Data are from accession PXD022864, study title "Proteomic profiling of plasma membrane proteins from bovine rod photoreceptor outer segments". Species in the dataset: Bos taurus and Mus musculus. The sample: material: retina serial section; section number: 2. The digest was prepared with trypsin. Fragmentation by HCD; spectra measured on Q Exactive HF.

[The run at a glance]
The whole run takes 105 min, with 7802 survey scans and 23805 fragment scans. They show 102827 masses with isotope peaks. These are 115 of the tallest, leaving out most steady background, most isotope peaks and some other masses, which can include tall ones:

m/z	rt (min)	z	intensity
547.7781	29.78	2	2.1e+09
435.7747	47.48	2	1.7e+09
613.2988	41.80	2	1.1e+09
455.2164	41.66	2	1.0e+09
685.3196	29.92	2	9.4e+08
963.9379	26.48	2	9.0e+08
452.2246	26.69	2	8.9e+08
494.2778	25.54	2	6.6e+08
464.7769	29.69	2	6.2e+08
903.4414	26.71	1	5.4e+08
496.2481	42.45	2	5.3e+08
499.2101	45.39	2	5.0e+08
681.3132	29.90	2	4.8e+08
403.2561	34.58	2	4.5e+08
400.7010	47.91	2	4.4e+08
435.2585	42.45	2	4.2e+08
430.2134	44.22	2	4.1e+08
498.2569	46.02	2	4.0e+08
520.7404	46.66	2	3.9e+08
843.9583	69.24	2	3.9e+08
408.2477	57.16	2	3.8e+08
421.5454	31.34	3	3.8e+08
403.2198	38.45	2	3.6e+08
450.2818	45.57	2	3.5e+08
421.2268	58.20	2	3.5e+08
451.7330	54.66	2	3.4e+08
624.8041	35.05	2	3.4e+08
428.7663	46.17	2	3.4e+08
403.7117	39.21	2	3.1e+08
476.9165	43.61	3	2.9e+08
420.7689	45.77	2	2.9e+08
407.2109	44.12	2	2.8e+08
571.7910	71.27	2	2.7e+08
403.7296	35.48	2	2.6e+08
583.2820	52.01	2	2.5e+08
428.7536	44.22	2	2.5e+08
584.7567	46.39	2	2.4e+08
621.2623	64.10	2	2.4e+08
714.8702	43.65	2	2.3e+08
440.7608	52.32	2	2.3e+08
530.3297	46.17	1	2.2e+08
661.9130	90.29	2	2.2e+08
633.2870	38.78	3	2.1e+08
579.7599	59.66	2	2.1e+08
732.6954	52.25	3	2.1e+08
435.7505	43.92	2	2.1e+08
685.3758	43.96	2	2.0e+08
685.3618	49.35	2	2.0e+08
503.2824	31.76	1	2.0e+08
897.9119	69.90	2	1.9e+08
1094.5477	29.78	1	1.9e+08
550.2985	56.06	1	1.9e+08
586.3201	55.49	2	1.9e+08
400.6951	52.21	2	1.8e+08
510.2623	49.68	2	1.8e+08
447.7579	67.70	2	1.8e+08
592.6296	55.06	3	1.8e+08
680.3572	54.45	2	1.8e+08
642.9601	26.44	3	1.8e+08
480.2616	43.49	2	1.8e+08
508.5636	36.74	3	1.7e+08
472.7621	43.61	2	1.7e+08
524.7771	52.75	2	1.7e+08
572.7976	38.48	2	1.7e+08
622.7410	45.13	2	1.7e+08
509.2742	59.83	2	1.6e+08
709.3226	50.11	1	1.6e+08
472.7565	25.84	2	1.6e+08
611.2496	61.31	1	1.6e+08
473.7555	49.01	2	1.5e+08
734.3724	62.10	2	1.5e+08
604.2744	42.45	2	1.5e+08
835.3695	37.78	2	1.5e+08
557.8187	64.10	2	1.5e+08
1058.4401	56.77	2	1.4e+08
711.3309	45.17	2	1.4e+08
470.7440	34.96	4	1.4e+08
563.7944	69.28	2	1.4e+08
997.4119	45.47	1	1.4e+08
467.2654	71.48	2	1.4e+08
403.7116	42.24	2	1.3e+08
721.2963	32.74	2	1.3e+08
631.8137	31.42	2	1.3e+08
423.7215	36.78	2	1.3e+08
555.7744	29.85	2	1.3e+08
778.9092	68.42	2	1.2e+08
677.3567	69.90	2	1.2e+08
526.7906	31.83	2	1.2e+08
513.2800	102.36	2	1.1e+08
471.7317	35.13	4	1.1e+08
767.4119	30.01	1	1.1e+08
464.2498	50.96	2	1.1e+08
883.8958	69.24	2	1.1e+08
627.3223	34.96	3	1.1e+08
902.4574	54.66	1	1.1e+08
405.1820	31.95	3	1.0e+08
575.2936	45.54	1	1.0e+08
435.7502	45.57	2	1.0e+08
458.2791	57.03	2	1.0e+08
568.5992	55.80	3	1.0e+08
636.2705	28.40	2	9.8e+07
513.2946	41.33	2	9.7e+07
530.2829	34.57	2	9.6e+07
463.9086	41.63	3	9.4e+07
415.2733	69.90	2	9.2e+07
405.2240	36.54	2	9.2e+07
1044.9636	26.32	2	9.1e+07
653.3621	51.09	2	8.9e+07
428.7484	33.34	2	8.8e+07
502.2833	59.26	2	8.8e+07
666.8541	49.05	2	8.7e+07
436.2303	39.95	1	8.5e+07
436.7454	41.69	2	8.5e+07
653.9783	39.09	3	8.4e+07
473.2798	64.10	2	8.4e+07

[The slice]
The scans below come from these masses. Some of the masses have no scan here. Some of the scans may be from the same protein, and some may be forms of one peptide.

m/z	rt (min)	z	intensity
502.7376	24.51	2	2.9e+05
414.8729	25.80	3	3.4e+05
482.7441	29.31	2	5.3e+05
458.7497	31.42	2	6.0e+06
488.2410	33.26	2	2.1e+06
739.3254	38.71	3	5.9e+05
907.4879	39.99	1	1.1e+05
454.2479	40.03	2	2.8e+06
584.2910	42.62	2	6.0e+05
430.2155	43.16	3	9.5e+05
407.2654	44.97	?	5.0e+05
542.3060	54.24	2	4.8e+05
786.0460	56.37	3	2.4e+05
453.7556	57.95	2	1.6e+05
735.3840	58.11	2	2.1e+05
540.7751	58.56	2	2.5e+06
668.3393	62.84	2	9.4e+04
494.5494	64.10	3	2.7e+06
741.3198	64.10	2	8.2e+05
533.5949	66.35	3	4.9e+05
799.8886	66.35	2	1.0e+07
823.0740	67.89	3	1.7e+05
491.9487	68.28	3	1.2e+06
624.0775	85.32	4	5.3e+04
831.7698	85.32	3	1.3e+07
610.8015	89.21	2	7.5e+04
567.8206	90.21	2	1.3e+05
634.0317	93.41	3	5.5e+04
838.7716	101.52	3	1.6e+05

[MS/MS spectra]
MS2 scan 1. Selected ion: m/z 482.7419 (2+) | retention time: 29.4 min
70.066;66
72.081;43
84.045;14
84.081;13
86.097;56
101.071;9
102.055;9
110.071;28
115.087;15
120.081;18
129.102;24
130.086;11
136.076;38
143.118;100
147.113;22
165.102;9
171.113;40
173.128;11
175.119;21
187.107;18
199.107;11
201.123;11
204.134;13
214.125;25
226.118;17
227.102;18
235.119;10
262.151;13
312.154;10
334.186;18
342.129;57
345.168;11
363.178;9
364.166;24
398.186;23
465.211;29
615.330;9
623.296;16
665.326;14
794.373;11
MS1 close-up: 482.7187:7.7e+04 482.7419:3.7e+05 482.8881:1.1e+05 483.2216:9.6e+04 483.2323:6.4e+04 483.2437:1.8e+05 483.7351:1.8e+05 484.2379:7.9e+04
Peptide call: AVESLTC[Carbamidomethyl]GK
Probability: 99%
Other contenders: n/a
From: Tudor domain-containing protein 7 (Tdrd7, Q8K1H1)
Peak labels:
immonium V	72.081
immonium E-H2O	84.045
immonium K-NH3	84.081
immonium L/I	86.097
immonium E	102.055
y1-H2O	129.102
y1-NH3	130.086
a2	143.118
y1	147.113
b2	171.113
internal-SL-CO	173.128
y2-NH3	187.107
internal-SL	201.123
y2	204.134
y3	364.166
y4	465.211
y6	665.326
y7	794.373

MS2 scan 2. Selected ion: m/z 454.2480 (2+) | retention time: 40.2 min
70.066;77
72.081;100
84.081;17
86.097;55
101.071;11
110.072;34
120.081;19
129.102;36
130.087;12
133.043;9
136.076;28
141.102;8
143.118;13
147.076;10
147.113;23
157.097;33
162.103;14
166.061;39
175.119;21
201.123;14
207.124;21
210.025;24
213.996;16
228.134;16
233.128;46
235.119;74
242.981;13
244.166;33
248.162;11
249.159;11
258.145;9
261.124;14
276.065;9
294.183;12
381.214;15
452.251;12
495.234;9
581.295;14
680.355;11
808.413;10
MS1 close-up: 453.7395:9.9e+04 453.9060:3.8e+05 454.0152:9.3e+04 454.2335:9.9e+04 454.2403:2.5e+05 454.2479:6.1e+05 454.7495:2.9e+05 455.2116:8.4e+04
Peptide call: VGAVEASFK
Probability: 99%
Other contenders: n/a
From: Pyruvate kinase PKM (Pkm, P52480)
Peak labels:
immonium V	72.081
immonium K-NH3	84.081
immonium F	120.081
a2	129.102
y1-NH3	130.087
y1	147.113
b2	157.097
b3	228.134
y2	294.183
y3	381.214
y4	452.251
y5	581.295
y6	680.355
y8	808.413

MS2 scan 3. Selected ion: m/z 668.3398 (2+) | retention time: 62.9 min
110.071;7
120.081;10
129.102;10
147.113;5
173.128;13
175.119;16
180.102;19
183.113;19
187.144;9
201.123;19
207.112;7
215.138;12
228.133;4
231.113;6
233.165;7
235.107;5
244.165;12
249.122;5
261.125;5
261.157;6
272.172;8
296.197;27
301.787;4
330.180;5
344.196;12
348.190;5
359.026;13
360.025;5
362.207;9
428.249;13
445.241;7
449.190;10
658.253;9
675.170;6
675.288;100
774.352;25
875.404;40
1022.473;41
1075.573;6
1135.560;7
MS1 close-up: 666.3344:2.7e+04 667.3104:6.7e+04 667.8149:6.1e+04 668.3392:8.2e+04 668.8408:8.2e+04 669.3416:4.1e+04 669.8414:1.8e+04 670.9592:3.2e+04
Peptide call: LTVFTVPENC[Carbamidomethyl]R
Probability: 99%
Other contenders: n/a
From: Desmocollin-1 (DSC1, Q01107, Bos taurus)
Peak labels:
immonium F	120.081
internal-TV-CO	173.128
y1	175.119
internal-TV-H2O	183.113
a2	187.144
internal-TV	201.123
b2	215.138
internal-FT-H2O	231.113
internal-FT	249.122
b3-H2O	296.197
internal-TVF-H2O	330.180
internal-TVF	348.190
internal-FTVP	445.241
y3	449.190
y5-NH3	658.253
y5	675.288
y6	774.352
y7	875.404
y8	1022.473

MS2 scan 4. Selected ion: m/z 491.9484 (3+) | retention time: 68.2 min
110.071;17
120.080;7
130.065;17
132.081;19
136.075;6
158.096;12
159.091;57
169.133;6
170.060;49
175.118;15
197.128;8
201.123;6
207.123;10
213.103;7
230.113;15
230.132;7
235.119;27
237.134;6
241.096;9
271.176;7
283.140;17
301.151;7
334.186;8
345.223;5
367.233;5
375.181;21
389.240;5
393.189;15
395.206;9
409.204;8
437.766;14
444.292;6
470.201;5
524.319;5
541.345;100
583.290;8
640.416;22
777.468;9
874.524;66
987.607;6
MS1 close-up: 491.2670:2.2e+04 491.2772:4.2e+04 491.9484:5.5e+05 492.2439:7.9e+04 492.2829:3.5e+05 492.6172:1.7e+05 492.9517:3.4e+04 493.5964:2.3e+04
Peptide call: WATQLPHVPVAVR
Probability: 99%
Other contenders: n/a
From: Protein PTHB1 (Bbs9, Q811G0)
Peak labels:
immonium H	110.071
immonium W	159.091
internal-VP-CO	169.133
y1	175.118
internal-VP	197.128
internal-PH-CO	207.123
internal-TQ	230.113
internal-PH	235.119
internal-HV	237.134
y5++	271.176
internal-ATQ-H2O	283.140
internal-ATQ	301.151
internal-PHV	334.186
y3	345.223
internal-VPVA	367.233
y7++	389.240
b7-NH3++	409.204
y8++	437.766
y4	444.292
b4-NH3	470.201
y5-NH3	524.319
y5	541.345
b5-NH3	583.290
y6	640.416
y7	777.468
y8	874.524
y9	987.607

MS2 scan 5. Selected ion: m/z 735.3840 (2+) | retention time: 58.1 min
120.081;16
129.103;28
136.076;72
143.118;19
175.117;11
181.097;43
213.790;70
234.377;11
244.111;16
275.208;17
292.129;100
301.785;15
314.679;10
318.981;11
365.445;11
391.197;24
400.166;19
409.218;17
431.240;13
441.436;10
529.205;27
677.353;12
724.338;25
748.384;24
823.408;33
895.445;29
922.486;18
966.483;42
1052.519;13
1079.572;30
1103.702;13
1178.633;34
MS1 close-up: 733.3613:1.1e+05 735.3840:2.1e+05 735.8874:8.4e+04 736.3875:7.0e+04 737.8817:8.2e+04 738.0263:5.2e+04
Peptide call: YQVLAFATDADKK
Probability: 99%
Other contenders: n/a
From: Protein PTHB1 (Bbs9, Q811G0)
Peak labels:
immonium F	120.081
y1-H2O	129.103
immonium Y	136.076
y2	275.208
b2	292.129
b3	391.197
y6	677.353
y7	748.384
y8	895.445
y9	966.483
y10	1079.572
y11	1178.633

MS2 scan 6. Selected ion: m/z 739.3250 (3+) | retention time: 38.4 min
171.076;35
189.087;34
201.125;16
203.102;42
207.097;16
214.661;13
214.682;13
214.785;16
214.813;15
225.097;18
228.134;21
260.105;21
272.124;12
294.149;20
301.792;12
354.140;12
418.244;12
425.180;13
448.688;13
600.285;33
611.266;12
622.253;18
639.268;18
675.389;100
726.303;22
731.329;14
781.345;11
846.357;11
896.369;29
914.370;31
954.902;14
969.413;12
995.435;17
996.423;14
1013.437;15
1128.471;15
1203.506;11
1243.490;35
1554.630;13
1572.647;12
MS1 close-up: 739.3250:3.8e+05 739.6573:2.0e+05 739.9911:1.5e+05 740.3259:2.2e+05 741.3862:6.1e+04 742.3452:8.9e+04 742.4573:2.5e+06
Peptide call: VC[Carbamidomethyl]NQHSSTVDDIESHAQTST
Probability: 99%
Other contenders: n/a
From: Isoform 2 of Cytoplasmic phosphatidylinositol transfer protein 1 (Pitpnc1, Q8K4R4-2)
Peak labels:
y2-H2O	189.087
y2	207.097
internal-HS	225.097
b2	260.105
internal-ESH	354.140
b8-H2O++	448.688
a5	611.266
b11++	622.253
b5	639.268
b6	726.303
y7	731.329
b15-H2O++	846.357
b8-H2O	896.369
b8	914.370
b17++	954.902
b9-H2O	995.435
b9-NH3	996.423
b9	1013.437
b10	1128.471
y11	1203.506
b11	1243.490
b14-H2O	1554.630
b14	1572.647

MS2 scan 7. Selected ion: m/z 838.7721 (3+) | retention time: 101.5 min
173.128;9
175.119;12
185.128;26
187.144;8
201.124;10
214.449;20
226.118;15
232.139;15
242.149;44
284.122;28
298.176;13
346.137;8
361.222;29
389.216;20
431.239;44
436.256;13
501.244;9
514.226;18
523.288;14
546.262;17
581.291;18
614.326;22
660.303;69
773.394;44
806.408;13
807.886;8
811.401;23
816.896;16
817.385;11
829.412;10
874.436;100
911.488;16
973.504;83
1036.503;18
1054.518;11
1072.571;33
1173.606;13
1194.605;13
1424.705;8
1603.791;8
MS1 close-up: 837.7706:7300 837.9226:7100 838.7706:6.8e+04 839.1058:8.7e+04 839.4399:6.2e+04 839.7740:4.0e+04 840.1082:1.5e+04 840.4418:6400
Peptide call: AIGFPGAPLSPADFTVVTLNDAQGR
Probability: 99%
Other contenders: n/a
From: Gap junction alpha-3 protein (Gja3, Q64448)
Peak labels:
internal-LS-CO	173.128
y1	175.119
b2	185.128
internal-LS	201.124
internal-PGA	226.118
y2	232.139
b3	242.149
internal-PAD	284.122
internal-PLS	298.176
a4	361.222
b4	389.216
y4	431.239
internal-PGAPL	436.256
internal-PGAPLS	523.288
y5	546.262
internal-PLSPAD	581.291
b7	614.326
y6	660.303
y7	773.394
y8	874.436
b10	911.488
y9	973.504
y10	1072.571
y11	1173.606
b13	1194.605
b15-H2O	1424.705
y15	1603.791

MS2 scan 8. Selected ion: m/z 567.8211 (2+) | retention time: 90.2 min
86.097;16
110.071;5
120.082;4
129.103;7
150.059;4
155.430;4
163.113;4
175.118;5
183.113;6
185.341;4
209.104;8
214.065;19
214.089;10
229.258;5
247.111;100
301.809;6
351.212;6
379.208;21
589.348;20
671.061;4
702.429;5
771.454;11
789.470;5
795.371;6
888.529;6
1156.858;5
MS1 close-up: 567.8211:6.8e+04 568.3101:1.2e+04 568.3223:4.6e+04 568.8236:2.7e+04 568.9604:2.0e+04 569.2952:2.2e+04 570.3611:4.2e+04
Peptide call: HAGLPLLSVPM
Probability: 99%
Other contenders: n/a
From: Ceramide synthase (Tlcd3b, Q7TNV1)
Peak labels:
immonium L/I	86.097
immonium H	110.071
y1	150.059
b2	209.104
y2	247.111
a4	351.212
b4	379.208
b6	589.348
b7	702.429
b8-H2O	771.454
b8	789.470
b9	888.529

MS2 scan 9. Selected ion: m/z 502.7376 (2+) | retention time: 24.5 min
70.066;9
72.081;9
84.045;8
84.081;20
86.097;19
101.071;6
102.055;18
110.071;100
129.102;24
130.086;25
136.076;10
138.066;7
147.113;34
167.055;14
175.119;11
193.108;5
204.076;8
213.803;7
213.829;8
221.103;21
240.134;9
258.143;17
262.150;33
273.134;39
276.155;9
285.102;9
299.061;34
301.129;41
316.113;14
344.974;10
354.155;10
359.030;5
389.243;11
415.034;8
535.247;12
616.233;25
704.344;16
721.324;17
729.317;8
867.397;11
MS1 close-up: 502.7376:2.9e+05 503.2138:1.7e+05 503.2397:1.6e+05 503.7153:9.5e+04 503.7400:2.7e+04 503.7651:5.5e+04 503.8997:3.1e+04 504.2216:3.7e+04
Peptide call: HYAEDLEK
Probability: 99%
Other contenders: n/a
From: Hypoxanthine-guanine phosphoribosyltransferase (Hprt1, P00493)
Peak labels:
immonium E-H2O	84.045
immonium K-NH3	84.081
immonium L/I	86.097
immonium E	102.055
immonium H	110.071
y1-H2O	129.102
y1-NH3	130.086
immonium Y	136.076
y1	147.113
y2-H2O	258.143
a2	273.134
y2	276.155
b2	301.129
internal-AED	316.113
b3-H2O	354.155
y3	389.243
b5	616.233
y6	704.344
b6	729.317
y7	867.397

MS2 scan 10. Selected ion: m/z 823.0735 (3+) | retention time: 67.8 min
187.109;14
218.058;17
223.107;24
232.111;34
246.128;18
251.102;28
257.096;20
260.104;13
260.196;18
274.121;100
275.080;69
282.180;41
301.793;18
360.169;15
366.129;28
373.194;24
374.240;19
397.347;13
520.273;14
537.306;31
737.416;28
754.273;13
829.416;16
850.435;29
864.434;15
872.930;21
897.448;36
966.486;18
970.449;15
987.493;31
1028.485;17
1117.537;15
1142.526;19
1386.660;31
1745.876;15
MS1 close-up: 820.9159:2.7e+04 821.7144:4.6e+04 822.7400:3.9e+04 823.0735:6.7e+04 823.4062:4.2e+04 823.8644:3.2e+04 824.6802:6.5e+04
Peptide call: LC[Carbamidomethyl]VYSVSGTLGNVEHGNQYQIK picked at isotope +1
Probability: 90%
Other contenders: n/a
From: Protein PTHB1 (Bbs9, Q811G0)
Peak labels:
a2	246.128
y2	260.196
b2	274.121
b3	373.194
y15++	829.416
y7	850.435
y16++	872.930
y8	987.493
y12	1386.660

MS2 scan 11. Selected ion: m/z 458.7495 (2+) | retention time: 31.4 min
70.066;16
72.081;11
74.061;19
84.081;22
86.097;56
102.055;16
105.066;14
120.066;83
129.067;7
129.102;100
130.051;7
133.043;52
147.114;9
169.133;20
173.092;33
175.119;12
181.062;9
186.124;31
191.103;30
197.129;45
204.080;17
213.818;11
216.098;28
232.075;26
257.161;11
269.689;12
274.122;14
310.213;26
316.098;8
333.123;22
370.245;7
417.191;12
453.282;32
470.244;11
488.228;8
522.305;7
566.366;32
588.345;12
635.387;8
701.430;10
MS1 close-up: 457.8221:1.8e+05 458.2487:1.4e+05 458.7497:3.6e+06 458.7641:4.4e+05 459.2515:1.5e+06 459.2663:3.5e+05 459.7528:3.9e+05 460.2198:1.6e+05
Peptide call: AGKPVIC[Carbamidomethyl]AT
Probability: 99%
Other contenders: n/a
From: Pyruvate kinase PKM (Pkm, P52480)
Peak labels:
immonium P	70.066
immonium V	72.081
immonium T	74.061
immonium K-NH3	84.081
immonium L/I	86.097
y1-H2O	102.055
y1	120.066
b2	129.067
immonium C(cam)	133.043
y2-H2O	173.092
y2	191.103
b3	257.161
internal-PVI	310.213
y3-H2O	333.123
b5	453.282
internal-PVIC[Carbamidomethyl]	470.244
b6	566.366

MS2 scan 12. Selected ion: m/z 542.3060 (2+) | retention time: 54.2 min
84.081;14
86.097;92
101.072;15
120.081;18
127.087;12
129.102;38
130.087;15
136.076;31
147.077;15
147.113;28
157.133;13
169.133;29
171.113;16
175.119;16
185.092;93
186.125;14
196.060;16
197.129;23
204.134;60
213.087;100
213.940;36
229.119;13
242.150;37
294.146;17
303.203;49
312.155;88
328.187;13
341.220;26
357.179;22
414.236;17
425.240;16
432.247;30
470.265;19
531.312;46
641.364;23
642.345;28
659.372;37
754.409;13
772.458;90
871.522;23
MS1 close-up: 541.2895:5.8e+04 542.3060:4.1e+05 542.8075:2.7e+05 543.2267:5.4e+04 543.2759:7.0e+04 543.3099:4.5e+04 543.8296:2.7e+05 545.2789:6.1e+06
Peptide call: DPVLQVEVGK
Probability: 99%
Other contenders: n/a
From: Protein PTHB1 (Bbs9, Q811G0)
Peak labels:
immonium K-NH3	84.081
immonium L/I	86.097
immonium Q	101.072
y1-H2O	129.102
y1-NH3	130.087
y1	147.113
internal-PV-CO	169.133
a2	185.092
y2-H2O	186.125
internal-PV	197.129
y2	204.134
b2	213.087
internal-VE	229.119
internal-LQ	242.150
b3-H2O	294.146
y3	303.203
b3	312.155
internal-VEV	328.187
internal-VLQ	341.220
internal-QVE	357.179
y4-H2O	414.236
b4	425.240
y4	432.247
internal-LQVE	470.265
y5	531.312
y6-H2O	641.364
y6-NH3	642.345
y6	659.372
y7	772.458
y8	871.522

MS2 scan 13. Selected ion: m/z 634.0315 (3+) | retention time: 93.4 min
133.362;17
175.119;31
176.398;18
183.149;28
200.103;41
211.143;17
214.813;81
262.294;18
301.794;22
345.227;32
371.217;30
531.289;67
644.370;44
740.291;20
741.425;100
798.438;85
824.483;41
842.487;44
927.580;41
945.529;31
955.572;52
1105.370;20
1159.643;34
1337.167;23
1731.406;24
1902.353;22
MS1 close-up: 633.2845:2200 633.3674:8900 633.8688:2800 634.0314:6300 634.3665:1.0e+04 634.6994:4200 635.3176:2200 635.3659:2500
Peptide call: AGFLRPVTIFGPIADVAR
Probability: 99%
Other contenders: n/a
From: Tight junction protein 1 (Tjp1, P39447)
Peak labels:
y1	175.119
internal-PI-CO	183.149
internal-PI	211.143
y3	345.227
b7++	371.217
y5	531.289
y6	644.370
y7	741.425
y8	798.438
b8-H2O	824.483
b8	842.487
a9	927.580
y9	945.529
b9	955.572
b11	1159.643

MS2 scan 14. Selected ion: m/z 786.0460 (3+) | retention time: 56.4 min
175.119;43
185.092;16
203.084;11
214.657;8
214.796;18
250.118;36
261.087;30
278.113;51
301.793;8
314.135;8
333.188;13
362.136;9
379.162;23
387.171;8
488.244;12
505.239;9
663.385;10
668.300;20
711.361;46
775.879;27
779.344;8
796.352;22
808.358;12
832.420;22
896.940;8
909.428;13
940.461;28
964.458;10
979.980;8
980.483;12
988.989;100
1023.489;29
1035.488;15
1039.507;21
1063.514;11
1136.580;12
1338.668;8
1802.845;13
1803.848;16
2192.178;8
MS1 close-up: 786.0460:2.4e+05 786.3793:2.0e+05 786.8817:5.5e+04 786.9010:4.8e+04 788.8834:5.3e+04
Peptide call: NYTPSELEGNAVVSYSRPTDR picked at isotope +1
Probability: 90%
Other contenders: n/a
From: Protein PTHB1 (Bbs9, Q811G0)
Peak labels:
y1	175.119
internal-PS	185.092
a2	250.118
b2-NH3	261.087
b2	278.113
internal-PSE	314.135
b3-NH3	362.136
b3	379.162
y4	488.244
y13++	711.361
y14++	775.879
y15++	832.420
y16++	896.940
y17++	940.461
y8-NH3	964.458
y18-H2O++	979.980
y18-NH3++	980.483
y18++	988.989
y19++	1039.507
y9-NH3	1063.514

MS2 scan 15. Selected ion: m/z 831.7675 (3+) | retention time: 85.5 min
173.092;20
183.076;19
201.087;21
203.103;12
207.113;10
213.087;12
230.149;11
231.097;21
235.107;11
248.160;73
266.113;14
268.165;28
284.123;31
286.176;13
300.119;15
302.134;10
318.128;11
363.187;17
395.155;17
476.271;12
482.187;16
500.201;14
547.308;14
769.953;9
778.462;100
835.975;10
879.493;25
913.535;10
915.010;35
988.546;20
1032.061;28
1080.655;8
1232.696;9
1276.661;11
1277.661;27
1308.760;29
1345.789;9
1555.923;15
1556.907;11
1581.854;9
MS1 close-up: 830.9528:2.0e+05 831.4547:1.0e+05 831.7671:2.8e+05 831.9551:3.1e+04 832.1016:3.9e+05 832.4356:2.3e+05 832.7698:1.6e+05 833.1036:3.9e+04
Peptide call: EATESFASDPILYRPVAVALDTK
Probability: 99%
Other contenders: n/a
From: Pyruvate kinase PKM (Pkm, P52480)
Peak labels:
a2	173.092
b2-H2O	183.076
b2	201.087
internal-TE-CO	203.103
internal-SF-CO	207.113
internal-DP	213.087
y2-H2O	230.149
internal-TE	231.097
internal-SF	235.107
y2	248.160
internal-PVA	268.165
b3-H2O	284.123
internal-SDP	300.119
b3	302.134
internal-TES	318.128
y3	363.187
y4	476.271
b5-H2O	500.201
y5	547.308
y14-NH3++	769.953
y14++	778.462
y15++	835.975
y16++	879.493
y9	913.535
y17++	915.010
y18++	988.546
y19++	1032.061
y11	1232.696
y12	1345.789
y14	1555.923

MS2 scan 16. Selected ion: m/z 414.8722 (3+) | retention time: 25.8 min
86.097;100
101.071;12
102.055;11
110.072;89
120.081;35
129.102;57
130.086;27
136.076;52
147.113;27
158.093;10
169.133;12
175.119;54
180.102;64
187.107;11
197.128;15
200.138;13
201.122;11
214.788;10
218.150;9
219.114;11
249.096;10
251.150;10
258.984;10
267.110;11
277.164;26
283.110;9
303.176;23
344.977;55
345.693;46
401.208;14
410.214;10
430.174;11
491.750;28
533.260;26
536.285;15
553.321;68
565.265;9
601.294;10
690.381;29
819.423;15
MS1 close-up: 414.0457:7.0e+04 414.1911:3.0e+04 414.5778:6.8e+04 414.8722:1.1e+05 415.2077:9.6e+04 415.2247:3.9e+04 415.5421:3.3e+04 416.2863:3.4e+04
Peptide call: LM[Oxidation]YEHHLQR
Probability: 99%
Other contenders: n/a
From: Protein PTHB1 (Bbs9, Q811G0)
Peak labels:
immonium L/I	86.097
immonium Q	101.071
immonium E	102.055
immonium H	110.072
immonium Y	136.076
y1-NH3	158.093
y1	175.119
b2-CH4SO	197.128
internal-EH-H2O	249.096
internal-HL	251.150
internal-EH	267.110
y4++	277.164
y2	303.176
y5++	345.693
y6-H2O++	401.208
y6++	410.214
internal-YEH	430.174
y7++	491.750
y4	553.321
y8++	565.265
y5	690.381
y6	819.423

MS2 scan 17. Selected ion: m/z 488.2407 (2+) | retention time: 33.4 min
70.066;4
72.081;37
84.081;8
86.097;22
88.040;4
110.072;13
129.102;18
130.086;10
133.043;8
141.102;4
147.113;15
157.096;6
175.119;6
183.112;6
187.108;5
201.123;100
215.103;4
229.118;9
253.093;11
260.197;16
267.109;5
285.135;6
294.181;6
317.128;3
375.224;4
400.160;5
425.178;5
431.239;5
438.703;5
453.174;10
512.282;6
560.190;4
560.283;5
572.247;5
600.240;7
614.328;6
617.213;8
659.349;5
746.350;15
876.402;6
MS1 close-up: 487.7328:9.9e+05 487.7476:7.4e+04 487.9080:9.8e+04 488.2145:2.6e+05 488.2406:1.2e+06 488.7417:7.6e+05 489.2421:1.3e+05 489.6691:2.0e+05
Peptide call: VGC[Carbamidomethyl]FHDLK
Probability: 99%
Other contenders: n/a
From: Protein PTHB1 (Bbs9, Q811G0)
Peak labels:
immonium V	72.081
immonium K-NH3	84.081
immonium L/I	86.097
immonium D	88.040
immonium H	110.072
a2	129.102
y1-NH3	130.086
immonium C(cam)	133.043
y1	147.113
b2	157.096
y2	260.197
b3	317.128
y3	375.224
internal-FHD	400.160
y7++	438.703
y4	512.282
internal-C[Carbamidomethyl]FHD	560.190
y5	659.349
y7	876.402

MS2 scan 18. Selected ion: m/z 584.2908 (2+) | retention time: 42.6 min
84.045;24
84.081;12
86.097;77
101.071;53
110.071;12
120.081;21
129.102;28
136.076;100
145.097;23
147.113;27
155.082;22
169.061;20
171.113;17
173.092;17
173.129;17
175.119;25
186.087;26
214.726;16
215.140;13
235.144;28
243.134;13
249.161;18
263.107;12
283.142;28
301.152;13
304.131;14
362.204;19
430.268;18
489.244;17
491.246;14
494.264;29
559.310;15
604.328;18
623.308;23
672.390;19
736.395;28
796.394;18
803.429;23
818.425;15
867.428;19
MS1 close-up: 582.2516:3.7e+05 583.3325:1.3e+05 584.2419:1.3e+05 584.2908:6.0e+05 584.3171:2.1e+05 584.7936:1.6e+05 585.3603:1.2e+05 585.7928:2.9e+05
Peptide call: ATQMLESM[Oxidation]IK
Probability: 99%
Other contenders: n/a
From: Pyruvate kinase PKM (Pkm, P52480)
Peak labels:
immonium E-H2O	84.045
immonium K-NH3	84.081
immonium L/I	86.097
immonium Q	101.071
y1-H2O	129.102
a2	145.097
y1	147.113
b2-H2O	155.082
b2	173.092
b3-H2O	283.142
b3	301.152
y4-CH4SO	430.268
y8-H2O++	489.244
y4	494.264
y5-CH4SO	559.310
y5	623.308
y6-CH4SO	672.390
y6	736.395
y7-CH4SO	803.429
y7	867.428

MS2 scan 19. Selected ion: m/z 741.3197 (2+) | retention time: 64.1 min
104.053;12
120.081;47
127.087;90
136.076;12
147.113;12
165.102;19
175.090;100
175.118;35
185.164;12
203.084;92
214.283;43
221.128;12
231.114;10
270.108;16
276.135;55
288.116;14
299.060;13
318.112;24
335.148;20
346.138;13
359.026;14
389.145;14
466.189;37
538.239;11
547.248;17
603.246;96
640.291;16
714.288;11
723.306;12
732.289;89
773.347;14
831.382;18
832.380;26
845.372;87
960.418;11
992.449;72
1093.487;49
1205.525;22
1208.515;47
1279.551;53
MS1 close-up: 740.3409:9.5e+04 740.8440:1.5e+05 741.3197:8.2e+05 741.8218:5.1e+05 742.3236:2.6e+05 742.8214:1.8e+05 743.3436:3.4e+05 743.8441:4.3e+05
Peptide call: AMADTFLEHMC[Carbamidomethyl]R
Probability: 99%
Other contenders: n/a
From: Pyruvate kinase PKM (Pkm, P52480)
Peak labels:
immonium M	104.053
immonium F	120.081
a2	175.090
y1	175.118
b2	203.084
internal-ADT-H2O	270.108
internal-ADT	288.116
internal-MAD	318.112
y2	335.148
b4	389.145
y3	466.189
y8-H2O++	538.239
y8++	547.248
y4	603.246
y5	732.289
y6	845.372
y7	992.449
y8	1093.487
y9	1208.515
y10	1279.551

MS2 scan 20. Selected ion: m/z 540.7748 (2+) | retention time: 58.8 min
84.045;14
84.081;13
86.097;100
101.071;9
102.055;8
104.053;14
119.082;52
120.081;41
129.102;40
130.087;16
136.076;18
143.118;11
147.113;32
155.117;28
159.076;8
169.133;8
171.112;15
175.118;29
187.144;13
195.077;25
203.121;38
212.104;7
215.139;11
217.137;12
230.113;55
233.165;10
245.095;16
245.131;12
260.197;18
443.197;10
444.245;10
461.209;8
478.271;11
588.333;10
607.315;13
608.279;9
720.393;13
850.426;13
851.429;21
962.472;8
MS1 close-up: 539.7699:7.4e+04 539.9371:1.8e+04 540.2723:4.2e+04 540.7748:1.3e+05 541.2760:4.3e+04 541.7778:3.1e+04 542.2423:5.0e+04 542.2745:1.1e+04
Peptide call: TQMLESMIK
Probability: 99%
Other contenders: n/a
From: Pyruvate kinase PKM (Pkm, P52480)
Peak labels:
immonium E-H2O	84.045
immonium K-NH3	84.081
immonium L/I	86.097
immonium Q	101.071
immonium E	102.055
immonium M	104.053
y1-H2O	129.102
y1-NH3	130.087
y1	147.113
b2-H2O	212.104
b2	230.113
y2	260.197
internal-MLES	461.209
y4	478.271
y5	607.315
y6	720.393
y7	851.429
y8-NH3	962.472

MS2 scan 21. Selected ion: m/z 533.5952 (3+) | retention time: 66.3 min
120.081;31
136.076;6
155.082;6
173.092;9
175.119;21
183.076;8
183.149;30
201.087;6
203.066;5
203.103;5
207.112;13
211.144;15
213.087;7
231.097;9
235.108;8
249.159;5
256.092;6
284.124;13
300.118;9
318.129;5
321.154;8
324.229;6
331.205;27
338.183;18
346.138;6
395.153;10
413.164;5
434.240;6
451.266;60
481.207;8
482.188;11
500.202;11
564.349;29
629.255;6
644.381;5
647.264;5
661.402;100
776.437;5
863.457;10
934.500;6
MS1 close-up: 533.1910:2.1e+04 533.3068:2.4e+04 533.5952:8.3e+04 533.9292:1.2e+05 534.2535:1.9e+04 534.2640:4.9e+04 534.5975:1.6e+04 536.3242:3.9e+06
Compared with scan 15, the neutral mass is about 894.52 Da lighter. The peaks in common include that scan's b2. Shifted by that mass, divided by the ion's charge: that scan's y11 to 338.183 (y2 here), y12 to 451.266 (y3 here), y14 to 661.402 (y5 here), y14++ to 331.205 (y5++ here).
Peptide call: EATESFASDPILYR
Probability: 99%
Other contenders: n/a
From: Pyruvate kinase PKM (Pkm, P52480)
Peak labels:
immonium F	120.081
immonium Y	136.076
a2	173.092
y1	175.119
b2-H2O	183.076
internal-PI-CO	183.149
b2	201.087
internal-SD	203.066
internal-TE-CO	203.103
internal-SF-CO	207.112
internal-PI	211.144
internal-DP	213.087
internal-TE	231.097
internal-SF	235.108
b3-H2O	284.124
internal-SDP	300.118
internal-TES	318.129
y2-NH3	321.154
internal-PIL	324.229
y5++	331.205
y2	338.183
b4-H2O	413.164
y3-NH3	434.240
y3	451.266
b5-H2O	500.202
y4	564.349
y5-NH3	644.381
b6-H2O	647.264
y5	661.402
y7	863.457
y8	934.500

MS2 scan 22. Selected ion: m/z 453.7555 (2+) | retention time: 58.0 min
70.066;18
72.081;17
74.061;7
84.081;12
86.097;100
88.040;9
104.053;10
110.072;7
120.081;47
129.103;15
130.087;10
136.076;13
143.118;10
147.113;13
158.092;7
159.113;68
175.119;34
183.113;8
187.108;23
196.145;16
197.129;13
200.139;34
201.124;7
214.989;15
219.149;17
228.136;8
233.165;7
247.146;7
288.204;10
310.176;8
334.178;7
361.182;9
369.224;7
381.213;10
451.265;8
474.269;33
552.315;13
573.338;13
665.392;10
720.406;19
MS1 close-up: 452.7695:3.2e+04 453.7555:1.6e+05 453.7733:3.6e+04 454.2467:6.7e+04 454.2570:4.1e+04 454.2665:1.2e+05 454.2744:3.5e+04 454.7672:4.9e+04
Peptide call: SVFVLGER
Probability: 99%
Other contenders: n/a
From: Protein PTHB1 (Bbs9, Q811G0)
Peak labels:
immonium V	72.081
immonium L/I	86.097
immonium F	120.081
y1-NH3	158.092
a2	159.113
y1	175.119
b2	187.108
internal-VF-CO	219.149
internal-VF	247.146
b3	334.178
y3	361.182
y4	474.269
y5	573.338
y6	720.406

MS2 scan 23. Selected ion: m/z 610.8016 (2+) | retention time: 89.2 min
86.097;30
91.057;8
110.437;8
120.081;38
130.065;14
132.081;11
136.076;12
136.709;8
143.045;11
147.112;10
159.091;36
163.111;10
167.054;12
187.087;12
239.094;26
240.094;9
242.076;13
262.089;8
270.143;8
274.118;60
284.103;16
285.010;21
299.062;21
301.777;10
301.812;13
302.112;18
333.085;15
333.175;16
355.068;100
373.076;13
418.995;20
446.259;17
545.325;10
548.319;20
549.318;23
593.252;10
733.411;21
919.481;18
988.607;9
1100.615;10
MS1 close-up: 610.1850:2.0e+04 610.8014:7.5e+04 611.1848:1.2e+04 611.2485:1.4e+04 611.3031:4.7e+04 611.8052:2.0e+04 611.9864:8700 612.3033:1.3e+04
Peptide call: DWWSTVLGEK
Probability: 99%
Other contenders: n/a
From: Protein PTHB1 (Bbs9, Q811G0)
Peak labels:
immonium L/I	86.097
y1	147.112
immonium W	159.091
a2	274.118
b2-H2O	284.103
b2	302.112
y3	333.175
y4	446.259
y5	545.325
y7	733.411
y8	919.481

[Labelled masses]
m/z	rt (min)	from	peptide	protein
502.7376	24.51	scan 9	HYAEDLEK	Hprt1
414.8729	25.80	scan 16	LM[Oxidation]YEHHLQR	Bbs9
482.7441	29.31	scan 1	AVESLTC[Carbamidomethyl]GK	Tdrd7
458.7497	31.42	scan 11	AGKPVIC[Carbamidomethyl]AT	Pkm
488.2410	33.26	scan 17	VGC[Carbamidomethyl]FHDLK	Bbs9
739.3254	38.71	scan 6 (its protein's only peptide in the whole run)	VC[Carbamidomethyl]NQHSSTVDDIESHAQTST	Pitpnc1 (rests on one peptide)
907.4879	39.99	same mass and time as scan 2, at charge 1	VGAVEASFK	Pkm
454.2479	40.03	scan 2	VGAVEASFK	Pkm
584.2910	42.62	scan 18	ATQMLESM[Oxidation]IK	Pkm
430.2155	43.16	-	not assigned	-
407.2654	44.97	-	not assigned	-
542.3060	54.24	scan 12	DPVLQVEVGK	Bbs9
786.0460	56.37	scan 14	NYTPSELEGNAVVSYSRPTDR picked at isotope +1	Bbs9
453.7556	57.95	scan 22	SVFVLGER	Bbs9
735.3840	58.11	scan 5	YQVLAFATDADKK	Bbs9
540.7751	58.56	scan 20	TQMLESMIK	Pkm
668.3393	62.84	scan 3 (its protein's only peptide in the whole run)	LTVFTVPENC[Carbamidomethyl]R	DSC1 (rests on one peptide)
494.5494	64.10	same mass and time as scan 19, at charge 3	AMADTFLEHMC[Carbamidomethyl]R	Pkm
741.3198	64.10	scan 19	AMADTFLEHMC[Carbamidomethyl]R	Pkm
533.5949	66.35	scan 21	EATESFASDPILYR	Pkm
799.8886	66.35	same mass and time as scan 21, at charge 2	EATESFASDPILYR	Pkm
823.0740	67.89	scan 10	LC[Carbamidomethyl]VYSVSGTLGNVEHGNQYQIK picked at isotope +1	Bbs9
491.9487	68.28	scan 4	WATQLPHVPVAVR	Bbs9
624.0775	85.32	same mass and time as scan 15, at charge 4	EATESFASDPILYRPVAVALDTK	Pkm
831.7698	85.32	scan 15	EATESFASDPILYRPVAVALDTK	Pkm
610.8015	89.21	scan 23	DWWSTVLGEK	Bbs9
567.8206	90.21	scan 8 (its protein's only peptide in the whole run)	HAGLPLLSVPM	Tlcd3b (rests on one peptide)
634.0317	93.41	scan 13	AGFLRPVTIFGPIADVAR	Tjp1
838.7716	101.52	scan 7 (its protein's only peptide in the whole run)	AIGFPGAPLSPADFTVVTLNDAQGR	Gja3 (rests on one peptide)

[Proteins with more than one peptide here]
- Scans 2, 11, 15, 18, 19, 20 and 21: 7 peptides of Pyruvate kinase PKM (Pkm, P52480). These scans cover residues 21-32, 93-115, 320-336 and 414-422 of its 531 residues.
- Scans 4, 5, 10, 12, 14, 16, 17, 22 and 23: 9 peptides of Protein PTHB1 (Bbs9, Q811G0). These scans cover residues 8-17, 76-85, 103-133, 207-219, 259-266, 322-342 and 493-513 of its 885 residues.